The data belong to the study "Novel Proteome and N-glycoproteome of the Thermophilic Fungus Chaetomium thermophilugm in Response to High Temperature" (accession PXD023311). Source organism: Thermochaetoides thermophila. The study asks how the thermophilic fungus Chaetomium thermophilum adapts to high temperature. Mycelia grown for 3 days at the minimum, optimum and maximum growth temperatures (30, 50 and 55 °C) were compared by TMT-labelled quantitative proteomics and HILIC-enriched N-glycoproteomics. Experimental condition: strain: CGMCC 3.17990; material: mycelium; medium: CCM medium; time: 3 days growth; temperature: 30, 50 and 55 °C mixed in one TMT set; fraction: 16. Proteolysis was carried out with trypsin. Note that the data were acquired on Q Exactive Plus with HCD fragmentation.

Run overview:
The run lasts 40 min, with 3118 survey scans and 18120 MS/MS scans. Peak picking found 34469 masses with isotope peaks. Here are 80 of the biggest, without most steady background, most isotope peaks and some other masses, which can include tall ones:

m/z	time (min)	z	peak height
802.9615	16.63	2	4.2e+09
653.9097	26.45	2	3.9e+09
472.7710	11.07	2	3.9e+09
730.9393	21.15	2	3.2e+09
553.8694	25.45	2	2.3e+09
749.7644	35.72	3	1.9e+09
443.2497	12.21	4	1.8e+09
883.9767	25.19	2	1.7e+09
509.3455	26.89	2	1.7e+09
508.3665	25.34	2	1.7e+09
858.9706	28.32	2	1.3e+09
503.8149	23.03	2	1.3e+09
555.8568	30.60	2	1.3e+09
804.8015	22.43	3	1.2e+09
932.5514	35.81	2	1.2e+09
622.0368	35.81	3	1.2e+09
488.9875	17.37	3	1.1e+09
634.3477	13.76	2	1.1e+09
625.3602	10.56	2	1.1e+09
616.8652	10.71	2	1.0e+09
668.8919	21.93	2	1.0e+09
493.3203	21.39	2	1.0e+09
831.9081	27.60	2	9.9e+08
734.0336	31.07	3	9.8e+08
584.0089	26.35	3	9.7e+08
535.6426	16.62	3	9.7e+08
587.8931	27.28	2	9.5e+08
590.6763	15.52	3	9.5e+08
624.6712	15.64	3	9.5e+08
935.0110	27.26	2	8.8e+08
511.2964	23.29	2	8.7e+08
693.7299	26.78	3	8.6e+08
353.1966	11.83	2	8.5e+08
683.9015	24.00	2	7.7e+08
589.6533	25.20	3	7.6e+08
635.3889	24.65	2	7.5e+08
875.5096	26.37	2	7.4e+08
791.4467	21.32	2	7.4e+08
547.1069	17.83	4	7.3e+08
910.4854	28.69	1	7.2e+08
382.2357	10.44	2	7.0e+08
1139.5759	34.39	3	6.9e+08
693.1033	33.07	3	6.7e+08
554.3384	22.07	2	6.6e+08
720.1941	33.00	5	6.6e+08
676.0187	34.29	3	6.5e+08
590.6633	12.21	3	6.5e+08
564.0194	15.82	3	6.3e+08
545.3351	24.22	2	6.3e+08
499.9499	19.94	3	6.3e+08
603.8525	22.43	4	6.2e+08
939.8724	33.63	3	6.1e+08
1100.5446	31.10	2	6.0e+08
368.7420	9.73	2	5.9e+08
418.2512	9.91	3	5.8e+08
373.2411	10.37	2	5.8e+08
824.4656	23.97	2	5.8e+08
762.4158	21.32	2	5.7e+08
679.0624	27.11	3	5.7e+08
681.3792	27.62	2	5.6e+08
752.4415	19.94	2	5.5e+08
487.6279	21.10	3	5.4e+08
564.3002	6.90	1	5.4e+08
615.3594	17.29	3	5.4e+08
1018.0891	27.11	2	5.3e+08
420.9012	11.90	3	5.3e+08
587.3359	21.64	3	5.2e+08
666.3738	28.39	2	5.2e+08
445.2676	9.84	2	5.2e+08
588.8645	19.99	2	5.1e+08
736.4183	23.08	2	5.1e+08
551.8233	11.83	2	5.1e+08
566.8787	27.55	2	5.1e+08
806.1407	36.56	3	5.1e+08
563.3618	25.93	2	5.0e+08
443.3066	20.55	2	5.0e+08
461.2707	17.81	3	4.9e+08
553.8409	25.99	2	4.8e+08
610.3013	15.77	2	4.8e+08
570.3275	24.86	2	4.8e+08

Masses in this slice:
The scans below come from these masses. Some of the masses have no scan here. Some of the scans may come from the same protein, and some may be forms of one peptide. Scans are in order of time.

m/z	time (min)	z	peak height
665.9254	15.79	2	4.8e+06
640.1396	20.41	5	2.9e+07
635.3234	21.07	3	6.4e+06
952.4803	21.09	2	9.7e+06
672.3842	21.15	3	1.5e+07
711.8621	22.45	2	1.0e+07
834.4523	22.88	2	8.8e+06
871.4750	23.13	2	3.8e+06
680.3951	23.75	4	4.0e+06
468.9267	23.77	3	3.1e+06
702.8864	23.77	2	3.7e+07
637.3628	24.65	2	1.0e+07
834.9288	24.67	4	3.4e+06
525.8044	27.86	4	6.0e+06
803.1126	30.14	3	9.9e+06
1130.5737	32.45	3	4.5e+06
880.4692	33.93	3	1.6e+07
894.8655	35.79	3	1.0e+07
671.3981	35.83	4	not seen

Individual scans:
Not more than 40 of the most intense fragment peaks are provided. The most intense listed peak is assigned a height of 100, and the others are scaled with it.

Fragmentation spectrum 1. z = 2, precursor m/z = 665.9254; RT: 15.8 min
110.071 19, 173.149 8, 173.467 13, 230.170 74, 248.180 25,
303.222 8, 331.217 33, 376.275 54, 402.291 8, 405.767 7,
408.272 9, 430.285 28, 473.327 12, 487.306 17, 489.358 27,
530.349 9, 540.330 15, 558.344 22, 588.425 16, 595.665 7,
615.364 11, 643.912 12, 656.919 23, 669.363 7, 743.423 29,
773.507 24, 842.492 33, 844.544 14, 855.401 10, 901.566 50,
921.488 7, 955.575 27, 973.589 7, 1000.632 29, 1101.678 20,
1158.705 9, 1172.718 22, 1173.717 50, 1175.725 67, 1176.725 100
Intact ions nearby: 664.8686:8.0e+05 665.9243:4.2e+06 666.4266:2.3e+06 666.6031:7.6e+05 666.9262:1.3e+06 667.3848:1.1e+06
Possible sequences: {"[+229.1629]-TVGAGQVIK[+229.1629]": "99%"}
Marked peaks: 230.170 is whole tag, 303.222 is a1, 331.217 is b1, 376.275 is y1, 402.291 is a2, 430.285 is b2, 487.306 is b3, 489.358 is y2, 530.349 is a4, 540.330 is b4-H2O, 558.344 is b4, 588.425 is y3, 615.364 is b5, 656.919 is p-H2O²⁺, 743.423 is b6, 773.507 is y5, 842.492 is b7, 844.544 is y6, 901.566 is y7, 955.575 is b8, 1000.632 is y8

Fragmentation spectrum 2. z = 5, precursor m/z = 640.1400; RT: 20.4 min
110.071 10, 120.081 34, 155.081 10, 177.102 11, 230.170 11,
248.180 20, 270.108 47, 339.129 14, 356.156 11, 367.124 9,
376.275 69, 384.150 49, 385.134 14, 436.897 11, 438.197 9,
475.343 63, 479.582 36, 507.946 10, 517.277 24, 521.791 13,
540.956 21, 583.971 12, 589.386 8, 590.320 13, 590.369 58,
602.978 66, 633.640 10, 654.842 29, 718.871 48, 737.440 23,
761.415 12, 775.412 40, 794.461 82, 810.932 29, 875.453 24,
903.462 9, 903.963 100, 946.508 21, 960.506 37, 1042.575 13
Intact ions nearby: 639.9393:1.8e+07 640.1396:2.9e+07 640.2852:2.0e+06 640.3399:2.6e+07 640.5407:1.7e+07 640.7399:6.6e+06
Possible sequences: unknown

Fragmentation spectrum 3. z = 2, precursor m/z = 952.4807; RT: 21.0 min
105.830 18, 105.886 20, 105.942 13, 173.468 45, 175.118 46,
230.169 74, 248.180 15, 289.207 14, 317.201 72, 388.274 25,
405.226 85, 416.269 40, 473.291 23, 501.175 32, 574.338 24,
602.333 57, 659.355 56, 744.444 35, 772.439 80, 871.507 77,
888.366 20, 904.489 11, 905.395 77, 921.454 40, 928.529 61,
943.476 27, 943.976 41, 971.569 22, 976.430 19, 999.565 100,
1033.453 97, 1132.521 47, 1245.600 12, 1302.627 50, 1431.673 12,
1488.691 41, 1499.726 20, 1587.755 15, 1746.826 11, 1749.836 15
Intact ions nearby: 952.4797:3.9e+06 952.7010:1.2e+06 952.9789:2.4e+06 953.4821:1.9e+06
Possible sequences: {"[+229.1629]-SVGEGLVGAPAC[+57.0215]GDVMR": "99%"}
Marked peaks: 175.118 is y1, 230.169 is whole tag, 289.207 is a1, 317.201 is b1, 388.274 is a2, 405.226 is y3, 416.269 is b2, 473.291 is b3, 501.175 is internal PAC[+57.0215]GD, 574.338 is a4, 602.333 is b4, 659.355 is b5, 744.444 is a6, 772.439 is b6, 871.507 is b7, 888.366 is y8-NH3, 905.395 is y8, 928.529 is b8, 943.476 is p-H2O²⁺, 943.976 is p-H2O²⁺ M+1, 971.569 is a9, 976.430 is y9, 999.565 is b9, 1033.453 is y10, 1132.521 is y11, 1245.600 is y12, 1302.627 is y13, 1431.673 is y14, 1488.691 is y15, 1499.726 is b14, 1587.755 is y16

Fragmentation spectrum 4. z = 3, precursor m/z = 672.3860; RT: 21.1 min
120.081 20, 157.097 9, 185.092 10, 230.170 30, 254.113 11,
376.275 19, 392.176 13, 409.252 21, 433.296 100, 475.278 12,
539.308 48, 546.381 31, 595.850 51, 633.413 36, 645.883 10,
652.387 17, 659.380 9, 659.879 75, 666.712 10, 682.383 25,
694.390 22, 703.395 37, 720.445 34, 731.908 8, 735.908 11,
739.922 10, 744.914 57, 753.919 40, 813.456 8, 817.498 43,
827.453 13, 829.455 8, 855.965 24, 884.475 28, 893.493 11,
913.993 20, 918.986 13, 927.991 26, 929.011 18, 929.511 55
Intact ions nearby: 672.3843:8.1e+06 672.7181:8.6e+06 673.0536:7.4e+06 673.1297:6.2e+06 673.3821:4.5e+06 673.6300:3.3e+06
Possible sequences: {"[+229.1629]-EQQLYK[+229.1629]DFEK[+229.1629]": "60%"}
Marked peaks: 120.081 is immonium F, 230.170 is whole tag, 376.275 is y1, 652.387 is y3, 666.712 is p-NH3³⁺, 682.383 is b7²⁺

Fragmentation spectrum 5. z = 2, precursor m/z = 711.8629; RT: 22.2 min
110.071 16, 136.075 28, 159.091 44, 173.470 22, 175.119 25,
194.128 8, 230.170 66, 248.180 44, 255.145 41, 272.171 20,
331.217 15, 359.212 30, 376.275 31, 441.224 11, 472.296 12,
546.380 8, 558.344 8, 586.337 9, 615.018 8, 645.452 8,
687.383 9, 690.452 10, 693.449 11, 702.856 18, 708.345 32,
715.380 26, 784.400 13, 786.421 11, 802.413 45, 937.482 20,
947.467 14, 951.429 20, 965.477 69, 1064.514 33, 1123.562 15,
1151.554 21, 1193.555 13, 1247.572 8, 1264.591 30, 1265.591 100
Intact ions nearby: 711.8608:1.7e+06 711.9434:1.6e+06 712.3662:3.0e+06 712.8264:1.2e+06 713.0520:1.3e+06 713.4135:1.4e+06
Possible sequences: {"[+229.1629]-ELNESYWPR": "99%"}
Marked peaks: 136.075 is immonium Y, 159.091 is immonium W, 175.119 is y1, 230.170 is whole tag, 255.145 is y2-NH3, 272.171 is y2, 331.217 is a1, 359.212 is b1, 441.224 is y3-NH3, 472.296 is b2, 558.344 is a3, 586.337 is b3, 687.383 is a4, 702.856 is p-H2O²⁺, 708.345 is y5, 715.380 is b4, 784.400 is b5-H2O, 802.413 is b5, 937.482 is a6, 947.467 is b6-H2O, 951.429 is y7, 965.477 is b6, 1064.514 is y8, 1123.562 is a7, 1151.554 is b7

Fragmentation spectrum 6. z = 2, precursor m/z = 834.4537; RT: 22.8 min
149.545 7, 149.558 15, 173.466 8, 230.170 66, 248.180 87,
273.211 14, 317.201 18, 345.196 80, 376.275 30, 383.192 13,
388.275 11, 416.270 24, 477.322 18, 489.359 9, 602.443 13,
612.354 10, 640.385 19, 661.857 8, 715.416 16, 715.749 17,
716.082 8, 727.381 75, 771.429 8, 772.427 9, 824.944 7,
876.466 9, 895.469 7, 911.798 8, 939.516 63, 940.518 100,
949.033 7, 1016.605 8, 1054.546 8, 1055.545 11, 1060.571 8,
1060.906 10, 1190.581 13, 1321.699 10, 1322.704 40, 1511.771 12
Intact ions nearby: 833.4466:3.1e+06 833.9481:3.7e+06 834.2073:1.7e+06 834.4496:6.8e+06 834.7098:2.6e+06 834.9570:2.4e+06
Possible sequences: {"[+229.1629]-DPGLDPAMYTK[+229.1629] at M+2": "99%"}
Marked peaks: 230.170 is whole tag, 317.201 is a1, 345.196 is b1, 376.275 is y1, 383.192 is internal PGLD, 477.322 is y2, 612.354 is b4, 640.385 is y3, 727.381 is b5, 771.429 is y4, 772.427 is y4 M+1, 895.469 is b7, 939.516 is y6, 940.518 is y6 M+1, 1054.546 is y7, 1055.545 is y7 M+1, 1321.699 is y10, 1322.704 is y10 M+1

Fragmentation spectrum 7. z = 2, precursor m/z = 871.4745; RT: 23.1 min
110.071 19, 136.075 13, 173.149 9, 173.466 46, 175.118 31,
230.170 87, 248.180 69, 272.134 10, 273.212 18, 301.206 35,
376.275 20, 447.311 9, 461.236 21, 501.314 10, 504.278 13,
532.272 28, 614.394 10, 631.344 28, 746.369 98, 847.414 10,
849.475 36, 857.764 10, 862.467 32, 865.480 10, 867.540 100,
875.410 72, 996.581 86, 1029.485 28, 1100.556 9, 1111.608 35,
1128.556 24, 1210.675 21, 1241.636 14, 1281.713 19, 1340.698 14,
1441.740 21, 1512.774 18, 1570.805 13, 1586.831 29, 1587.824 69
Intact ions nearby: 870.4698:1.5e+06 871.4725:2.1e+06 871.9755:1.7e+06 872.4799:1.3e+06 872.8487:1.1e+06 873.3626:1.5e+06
Possible sequences: {"[+229.1629]-AC[+57.0215]AVDEPGVLVLNR": "99%"}
Marked peaks: 175.118 is y1, 230.170 is whole tag, 272.134 is y2-NH3, 273.212 is a1, 301.206 is b1, 461.236 is b2, 501.314 is y4, 504.278 is a3, 532.272 is b3, 614.394 is y5, 631.344 is b4, 746.369 is b5, 847.414 is a6, 862.467 is p-H2O²⁺, 867.540 is y8, 875.410 is b6, 996.581 is y9, 1029.485 is b8, 1100.556 is a9, 1111.608 is y10, 1128.556 is b9, 1210.675 is y11, 1241.636 is b10, 1281.713 is y12, 1340.698 is b11, 1441.740 is y13

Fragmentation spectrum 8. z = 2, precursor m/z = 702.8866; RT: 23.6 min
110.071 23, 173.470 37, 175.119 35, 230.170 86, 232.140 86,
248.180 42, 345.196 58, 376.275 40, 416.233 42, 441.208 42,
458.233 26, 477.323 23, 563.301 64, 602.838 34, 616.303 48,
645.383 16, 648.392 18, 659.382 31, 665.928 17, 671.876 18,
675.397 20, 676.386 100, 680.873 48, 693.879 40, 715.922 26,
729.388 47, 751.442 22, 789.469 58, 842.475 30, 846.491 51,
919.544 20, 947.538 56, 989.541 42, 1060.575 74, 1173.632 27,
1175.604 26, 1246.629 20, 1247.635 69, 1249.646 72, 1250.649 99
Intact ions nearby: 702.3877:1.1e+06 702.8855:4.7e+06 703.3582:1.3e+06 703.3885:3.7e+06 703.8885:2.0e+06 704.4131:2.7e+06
Possible sequences: {"[+229.1629]-DAFLIGTPEGR": "99%"}
Marked peaks: 175.119 is y1, 230.170 is whole tag, 232.140 is y2, 345.196 is b1, 416.233 is b2, 441.208 is y4-NH3, 458.233 is y4, 563.301 is b3, 616.303 is y6, 648.392 is a4, 676.386 is b4, 693.879 is p-H2O²⁺, 729.388 is y7, 789.469 is b5, 842.475 is y8, 846.491 is b6, 919.544 is a7, 947.538 is b7, 989.541 is y9, 1060.575 is y10, 1173.632 is b9

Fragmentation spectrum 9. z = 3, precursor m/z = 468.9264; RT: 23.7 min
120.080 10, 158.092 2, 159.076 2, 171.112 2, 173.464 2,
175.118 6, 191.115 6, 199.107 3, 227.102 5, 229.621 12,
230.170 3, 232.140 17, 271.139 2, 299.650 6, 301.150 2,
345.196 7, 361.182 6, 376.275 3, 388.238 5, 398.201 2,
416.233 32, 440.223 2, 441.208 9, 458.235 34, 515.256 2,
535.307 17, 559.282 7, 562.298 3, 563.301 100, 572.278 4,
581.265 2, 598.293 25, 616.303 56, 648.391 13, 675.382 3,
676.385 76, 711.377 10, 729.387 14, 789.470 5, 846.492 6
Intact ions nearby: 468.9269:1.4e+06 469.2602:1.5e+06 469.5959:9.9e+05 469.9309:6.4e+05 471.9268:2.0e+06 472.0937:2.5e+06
Same neutral mass as scan 8, at another charge and at about the same time. Recurring here: that scan's b4, b5, b6, y1, y2, y4, y6 and y7.
Possible sequences: {"[+229.1629]-DAFLIGTPEGR": "99%"}
Marked peaks: 120.080 is immonium F, 158.092 is y1-NH3, 159.076 is internal GT, 171.112 is internal IG, 175.118 is y1, 199.107 is internal TP, 227.102 is internal PE, 229.621 is y4²⁺, 230.170 is whole tag, 232.140 is y2, 271.139 is y5-H2O²⁺, 299.650 is y6-H2O²⁺, 345.196 is b1, 361.182 is y3, 388.238 is a2, 416.233 is b2, 440.223 is y4-H2O, 441.208 is y4-NH3, 458.235 is y4, 535.307 is a3, 559.282 is y5, 563.301 is b3, 598.293 is y6-H2O, 616.303 is y6, 648.391 is a4, 676.385 is b4, 711.377 is y7-H2O, 729.387 is y7, 789.470 is b5, 846.492 is b6

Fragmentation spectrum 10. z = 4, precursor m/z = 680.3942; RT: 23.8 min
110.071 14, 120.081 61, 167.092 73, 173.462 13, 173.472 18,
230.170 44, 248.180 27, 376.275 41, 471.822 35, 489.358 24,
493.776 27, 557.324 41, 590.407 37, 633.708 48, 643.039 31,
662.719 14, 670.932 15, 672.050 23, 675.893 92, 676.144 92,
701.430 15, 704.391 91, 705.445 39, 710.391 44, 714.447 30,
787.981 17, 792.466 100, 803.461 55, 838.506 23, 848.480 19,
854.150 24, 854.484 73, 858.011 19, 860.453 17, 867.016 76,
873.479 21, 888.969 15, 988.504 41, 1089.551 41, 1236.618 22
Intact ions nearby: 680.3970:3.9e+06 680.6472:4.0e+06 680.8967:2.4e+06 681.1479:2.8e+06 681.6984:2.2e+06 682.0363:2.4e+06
Possible sequences: {"[+229.1629]-LELK[+229.1629]PTSLSFTGH[+57.0215]SDTLK[+229.1629]": "90%"}
Marked peaks: 110.071 is immonium H, 120.081 is immonium F, 230.170 is whole tag, 376.275 is y1, 471.822 is b4²⁺, 489.358 is y2, 493.776 is y6²⁺, 590.407 is y3, 643.039 is b13³⁺, 670.932 is b8²⁺, 672.050 is b14³⁺, 675.893 is p-H2O⁴⁺, 676.144 is p-NH3⁴⁺, 710.391 is b15³⁺, 714.447 is b9²⁺, 787.981 is b10²⁺, 792.466 is y5, 838.506 is b11²⁺, 858.011 is b12-H2O²⁺, 867.016 is b12²⁺, 888.969 is y14²⁺

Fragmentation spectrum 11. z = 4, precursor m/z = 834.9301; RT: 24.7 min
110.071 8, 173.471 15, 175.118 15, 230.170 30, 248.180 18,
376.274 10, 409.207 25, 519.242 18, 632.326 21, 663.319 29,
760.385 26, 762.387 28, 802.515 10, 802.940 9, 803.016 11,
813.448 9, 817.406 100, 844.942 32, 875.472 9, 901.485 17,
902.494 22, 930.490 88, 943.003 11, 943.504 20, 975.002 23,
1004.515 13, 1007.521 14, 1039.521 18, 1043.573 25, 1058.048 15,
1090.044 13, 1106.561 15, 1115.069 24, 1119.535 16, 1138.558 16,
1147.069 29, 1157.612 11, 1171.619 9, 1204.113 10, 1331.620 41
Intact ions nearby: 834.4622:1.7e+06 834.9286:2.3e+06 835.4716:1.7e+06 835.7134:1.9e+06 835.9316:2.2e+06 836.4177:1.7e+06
Possible sequences: {"[+229.1629]-EC[+57.0215]IQGLINTEM[+15.9949]IK[+229.1629]PDDEIVSTYHR at M+1": "99%"}
Marked peaks: 110.071 is immonium H, 175.118 is y1, 230.170 is whole tag, 519.242 is b2, 632.326 is b3, 663.319 is y5, 760.385 is b4, 762.387 is y6, 817.406 is b5, 844.942 is y12²⁺, 875.472 is y7, 901.485 is y13²⁺, 902.494 is a6, 930.490 is b6, 943.003 is y14-CH4SO²⁺, 943.504 is y14-CH4SO²⁺ M+1, 975.002 is y14²⁺, 1004.515 is y8, 1007.521 is y15-CH4SO²⁺, 1039.521 is y15²⁺, 1043.573 is b7, 1058.048 is y16-CH4SO²⁺, 1090.044 is y16²⁺, 1115.069 is y17-CH4SO²⁺, 1119.535 is y9, 1138.558 is y17-NH3²⁺, 1147.069 is y17²⁺, 1157.612 is b8, 1331.620 is y11

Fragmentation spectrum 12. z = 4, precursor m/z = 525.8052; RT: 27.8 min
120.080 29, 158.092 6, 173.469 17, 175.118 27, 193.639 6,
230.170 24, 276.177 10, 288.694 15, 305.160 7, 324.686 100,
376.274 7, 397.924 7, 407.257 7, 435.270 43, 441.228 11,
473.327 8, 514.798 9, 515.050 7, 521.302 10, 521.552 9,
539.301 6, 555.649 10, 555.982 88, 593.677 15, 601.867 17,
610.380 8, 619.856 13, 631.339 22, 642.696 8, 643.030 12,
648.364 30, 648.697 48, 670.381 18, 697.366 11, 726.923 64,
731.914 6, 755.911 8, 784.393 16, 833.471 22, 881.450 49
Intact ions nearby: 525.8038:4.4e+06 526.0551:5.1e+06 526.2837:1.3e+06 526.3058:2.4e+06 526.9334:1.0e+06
Possible sequences: {"[+229.1629]-RFDLTK[+229.1629]PSFDLFR": "99%"}
Marked peaks: 120.080 is immonium F, 158.092 is y1-NH3, 175.118 is y1, 193.639 is b1²⁺, 230.170 is whole tag, 305.160 is y2-NH3, 324.686 is b3²⁺, 407.257 is b6³⁺, 435.270 is y3, 441.228 is y7²⁺, 521.302 is p-H2O⁴⁺, 521.552 is p-NH3⁴⁺, 555.982 is b10³⁺, 593.677 is b11³⁺, 601.867 is b6-NH3²⁺, 610.380 is b6²⁺, 619.856 is y8²⁺, 631.339 is b3-NH3, 642.696 is b12³⁺, 643.030 is b12³⁺ M+1, 648.364 is b3, 670.381 is y9²⁺, 697.366 is y5, 726.923 is y10²⁺, 784.393 is y6, 833.471 is b10²⁺, 881.450 is y7

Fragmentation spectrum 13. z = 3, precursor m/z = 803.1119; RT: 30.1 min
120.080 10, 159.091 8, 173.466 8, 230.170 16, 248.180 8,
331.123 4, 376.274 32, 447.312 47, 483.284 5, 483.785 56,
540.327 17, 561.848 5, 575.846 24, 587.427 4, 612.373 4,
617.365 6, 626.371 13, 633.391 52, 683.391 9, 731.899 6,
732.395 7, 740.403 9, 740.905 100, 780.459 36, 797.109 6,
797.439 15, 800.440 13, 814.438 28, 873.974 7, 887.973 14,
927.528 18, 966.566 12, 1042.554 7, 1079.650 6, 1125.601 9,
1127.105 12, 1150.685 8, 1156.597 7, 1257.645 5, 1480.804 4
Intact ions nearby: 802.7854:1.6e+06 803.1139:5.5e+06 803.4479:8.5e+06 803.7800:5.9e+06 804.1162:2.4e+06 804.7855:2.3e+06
Possible sequences: {"[+229.1629]-K[+229.1629]TYDLATNDFFWAK[+229.1629]": "99%"}
Marked peaks: 120.080 is immonium F, 159.091 is immonium W, 230.170 is whole tag, 331.123 is internal TND, 376.274 is y1, 447.312 is y2, 483.785 is b4²⁺, 540.327 is b5²⁺, 575.846 is b6²⁺, 587.427 is b1, 617.365 is b7-H2O²⁺, 626.371 is b7²⁺, 633.391 is y3, 683.391 is b8²⁺, 731.899 is b9-H2O²⁺, 732.395 is b9-NH3²⁺, 740.905 is b9²⁺, 780.459 is y4, 797.109 is p-H2O³⁺, 797.439 is p-NH3³⁺, 814.438 is b10²⁺, 887.973 is b11²⁺, 927.528 is y5, 966.566 is b4, 1042.554 is y6, 1079.650 is b5, 1150.685 is b6, 1156.597 is y7, 1257.645 is y8, 1480.804 is b9

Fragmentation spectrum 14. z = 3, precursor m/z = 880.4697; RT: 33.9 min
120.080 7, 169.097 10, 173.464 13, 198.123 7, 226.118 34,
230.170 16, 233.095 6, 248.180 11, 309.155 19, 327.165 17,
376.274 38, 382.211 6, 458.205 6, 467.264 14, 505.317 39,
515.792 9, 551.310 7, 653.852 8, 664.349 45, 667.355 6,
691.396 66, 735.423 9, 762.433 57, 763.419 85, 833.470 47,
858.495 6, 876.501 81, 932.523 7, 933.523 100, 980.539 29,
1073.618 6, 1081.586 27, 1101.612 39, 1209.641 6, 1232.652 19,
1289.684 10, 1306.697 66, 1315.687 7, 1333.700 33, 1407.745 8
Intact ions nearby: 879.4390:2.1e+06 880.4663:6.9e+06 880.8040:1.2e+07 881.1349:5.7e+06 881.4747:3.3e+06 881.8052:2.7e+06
Possible sequences: {"[+229.1629]-AFSEVLGPAMTPQTFAAWEK[+229.1629]": "99%"}
Marked peaks: 120.080 is immonium F, 169.097 is internal PA, 198.123 is internal PQ-CO, 226.118 is internal PQ, 230.170 is whole tag, 233.095 is internal MT, 309.155 is internal TPQ-H2O, 327.165 is internal TPQ, 376.274 is y1, 458.205 is internal MTPQ, 505.317 is y2, 653.852 is y9²⁺, 664.349 is b4, 691.396 is y3, 735.423 is a5, 762.433 is y4, 763.419 is b5, 833.470 is y5, 858.495 is b6-H2O, 876.501 is b6, 933.523 is b7, 980.539 is y6, 1073.618 is a9, 1081.586 is y7, 1101.612 is b9, 1209.641 is y8, 1232.652 is b10, 1306.697 is y9, 1315.687 is b11-H2O, 1333.700 is b11, 1407.745 is y10

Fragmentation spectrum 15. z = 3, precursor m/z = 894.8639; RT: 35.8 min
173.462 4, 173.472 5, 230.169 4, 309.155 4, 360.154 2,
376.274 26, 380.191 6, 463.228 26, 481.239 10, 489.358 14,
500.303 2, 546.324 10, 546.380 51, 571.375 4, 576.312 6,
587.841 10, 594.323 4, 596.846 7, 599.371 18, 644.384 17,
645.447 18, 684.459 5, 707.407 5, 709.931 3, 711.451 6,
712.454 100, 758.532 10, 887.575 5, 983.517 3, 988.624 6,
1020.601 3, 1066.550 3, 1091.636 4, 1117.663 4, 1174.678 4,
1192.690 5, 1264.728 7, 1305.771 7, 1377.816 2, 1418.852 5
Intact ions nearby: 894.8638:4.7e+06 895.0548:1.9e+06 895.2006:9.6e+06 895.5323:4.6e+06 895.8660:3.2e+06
Possible sequences: {"[+229.1629]-GVGGVIPPNATLIFETELVGIK[+229.1629]": "99%"}
Marked peaks: 230.169 is whole tag, 309.155 is internal PPN, 376.274 is y1, 380.191 is internal PPNA, 481.239 is internal PPNAT, 489.358 is y2, 500.303 is b4, 546.380 is y3, 571.375 is a5, 594.323 is internal PPNATL, 599.371 is b5, 645.447 is y4, 684.459 is a6, 712.454 is b6, 758.532 is y5, 887.575 is y6, 988.624 is y7, 1020.601 is b9, 1091.636 is b10, 1117.663 is y8, 1174.678 is b11-H2O, 1192.690 is b11, 1264.728 is y9, 1305.771 is b12, 1377.816 is y10, 1418.852 is b13

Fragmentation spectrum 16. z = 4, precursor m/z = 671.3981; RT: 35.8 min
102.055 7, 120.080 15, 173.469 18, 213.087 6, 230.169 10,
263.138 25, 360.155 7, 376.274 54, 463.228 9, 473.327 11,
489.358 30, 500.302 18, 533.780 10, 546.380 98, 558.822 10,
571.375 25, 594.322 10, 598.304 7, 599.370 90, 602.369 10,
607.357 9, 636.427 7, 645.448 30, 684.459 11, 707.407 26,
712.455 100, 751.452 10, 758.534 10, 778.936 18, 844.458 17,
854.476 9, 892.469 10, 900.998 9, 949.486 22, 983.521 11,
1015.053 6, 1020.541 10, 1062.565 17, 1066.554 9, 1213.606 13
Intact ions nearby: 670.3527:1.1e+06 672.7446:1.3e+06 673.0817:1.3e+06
Same neutral mass as scan 15, in a different charge state and at about the same time. The peaks in common include scan 15's b4, b5, b6, y1, y2, y3, y4 and y5.
Possible sequences: {"[+229.1629]-GVGGVIPPNATLIFETELVGIK[+229.1629]": "90%"}
Marked peaks: 102.055 is immonium E, 120.080 is immonium F, 230.169 is whole tag, 376.274 is y1, 489.358 is y2, 500.302 is b4, 546.380 is y3, 571.375 is a5, 594.322 is internal PPNATL, 599.370 is b5, 645.448 is y4, 684.459 is a6, 712.455 is b6, 758.534 is y5

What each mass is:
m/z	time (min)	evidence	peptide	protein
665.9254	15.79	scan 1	[+229.1629]-TVGAGQVIK[+229.1629]	peptidylprolyl isomerase (G0SH14)
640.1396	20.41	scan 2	unlabelled	-
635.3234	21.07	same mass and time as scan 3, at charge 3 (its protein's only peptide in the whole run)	[+229.1629]-SVGEGLVGAPAC[+57.0215]GDVMR	Iron-sulfur cluster assembly protein (G0S9W5) (rests on one peptide)
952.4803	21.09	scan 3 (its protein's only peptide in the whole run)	[+229.1629]-SVGEGLVGAPAC[+57.0215]GDVMR	Iron-sulfur cluster assembly protein (G0S9W5) (rests on one peptide)
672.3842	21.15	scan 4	[+229.1629]-EQQLYK[+229.1629]DFEK[+229.1629] (uncertain)	nitric oxide dioxygenase (G0SCY1), if the peptide is right
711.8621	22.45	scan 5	[+229.1629]-ELNESYWPR	Putative Co-chaperone protein (G0RY65)
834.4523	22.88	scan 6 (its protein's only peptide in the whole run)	[+229.1629]-DPGLDPAMYTK[+229.1629] at M+2	Chromatin modification-related protein EAF6 (G0SCB7) (rests on one peptide)
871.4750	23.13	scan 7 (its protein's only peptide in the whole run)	[+229.1629]-AC[+57.0215]AVDEPGVLVLNR	FAD-binding domain-containing protein (G0S3C0) (rests on one peptide)
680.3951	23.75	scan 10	[+229.1629]-LELK[+229.1629]PTSLSFTGH[+57.0215]SDTLK[+229.1629]	Putative Co-chaperone protein (G0RY65)
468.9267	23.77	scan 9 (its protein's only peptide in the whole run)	[+229.1629]-DAFLIGTPEGR	N-acetyltransferase domain-containing protein (G0S0L7) (rests on one peptide)
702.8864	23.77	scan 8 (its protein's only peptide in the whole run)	[+229.1629]-DAFLIGTPEGR	N-acetyltransferase domain-containing protein (G0S0L7) (rests on one peptide)
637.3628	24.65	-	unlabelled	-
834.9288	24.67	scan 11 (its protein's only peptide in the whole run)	[+229.1629]-EC[+57.0215]IQGLINTEM[+15.9949]IK[+229.1629]PDDEIVSTYHR at M+1	UDP-galactopyranose mutase-like protein (G0RZF1) (rests on one peptide)
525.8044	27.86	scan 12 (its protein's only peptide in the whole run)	[+229.1629]-RFDLTK[+229.1629]PSFDLFR	P68 RBP/TagC-like beta-propeller domain-containing protein (G0SG64) (rests on one peptide)
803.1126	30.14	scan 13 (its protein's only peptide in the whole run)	[+229.1629]-K[+229.1629]TYDLATNDFFWAK[+229.1629]	Uncharacterized protein (G0SE67) (rests on one peptide)
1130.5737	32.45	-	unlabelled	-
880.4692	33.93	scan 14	[+229.1629]-AFSEVLGPAMTPQTFAAWEK[+229.1629]	nitric oxide dioxygenase (G0SCY1)
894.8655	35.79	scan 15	[+229.1629]-GVGGVIPPNATLIFETELVGIK[+229.1629]	peptidylprolyl isomerase (G0SH14)
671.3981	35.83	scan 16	[+229.1629]-GVGGVIPPNATLIFETELVGIK[+229.1629]	peptidylprolyl isomerase (G0SH14)

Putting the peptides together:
- Scans 1, 15 and 16: 2 peptides of peptidylprolyl isomerase (CTHT_0068320, G0SH14, Chaetomium thermophilum). These scans cover residues 56-64 and 93-114 of its 120 residues.
- Scans 5 and 10: 2 peptides of Putative Co-chaperone protein (CTHT_0005590, G0RY65, Chaetomium thermophilum). These scans cover residues 42-59 and 94-102 of its 209 residues.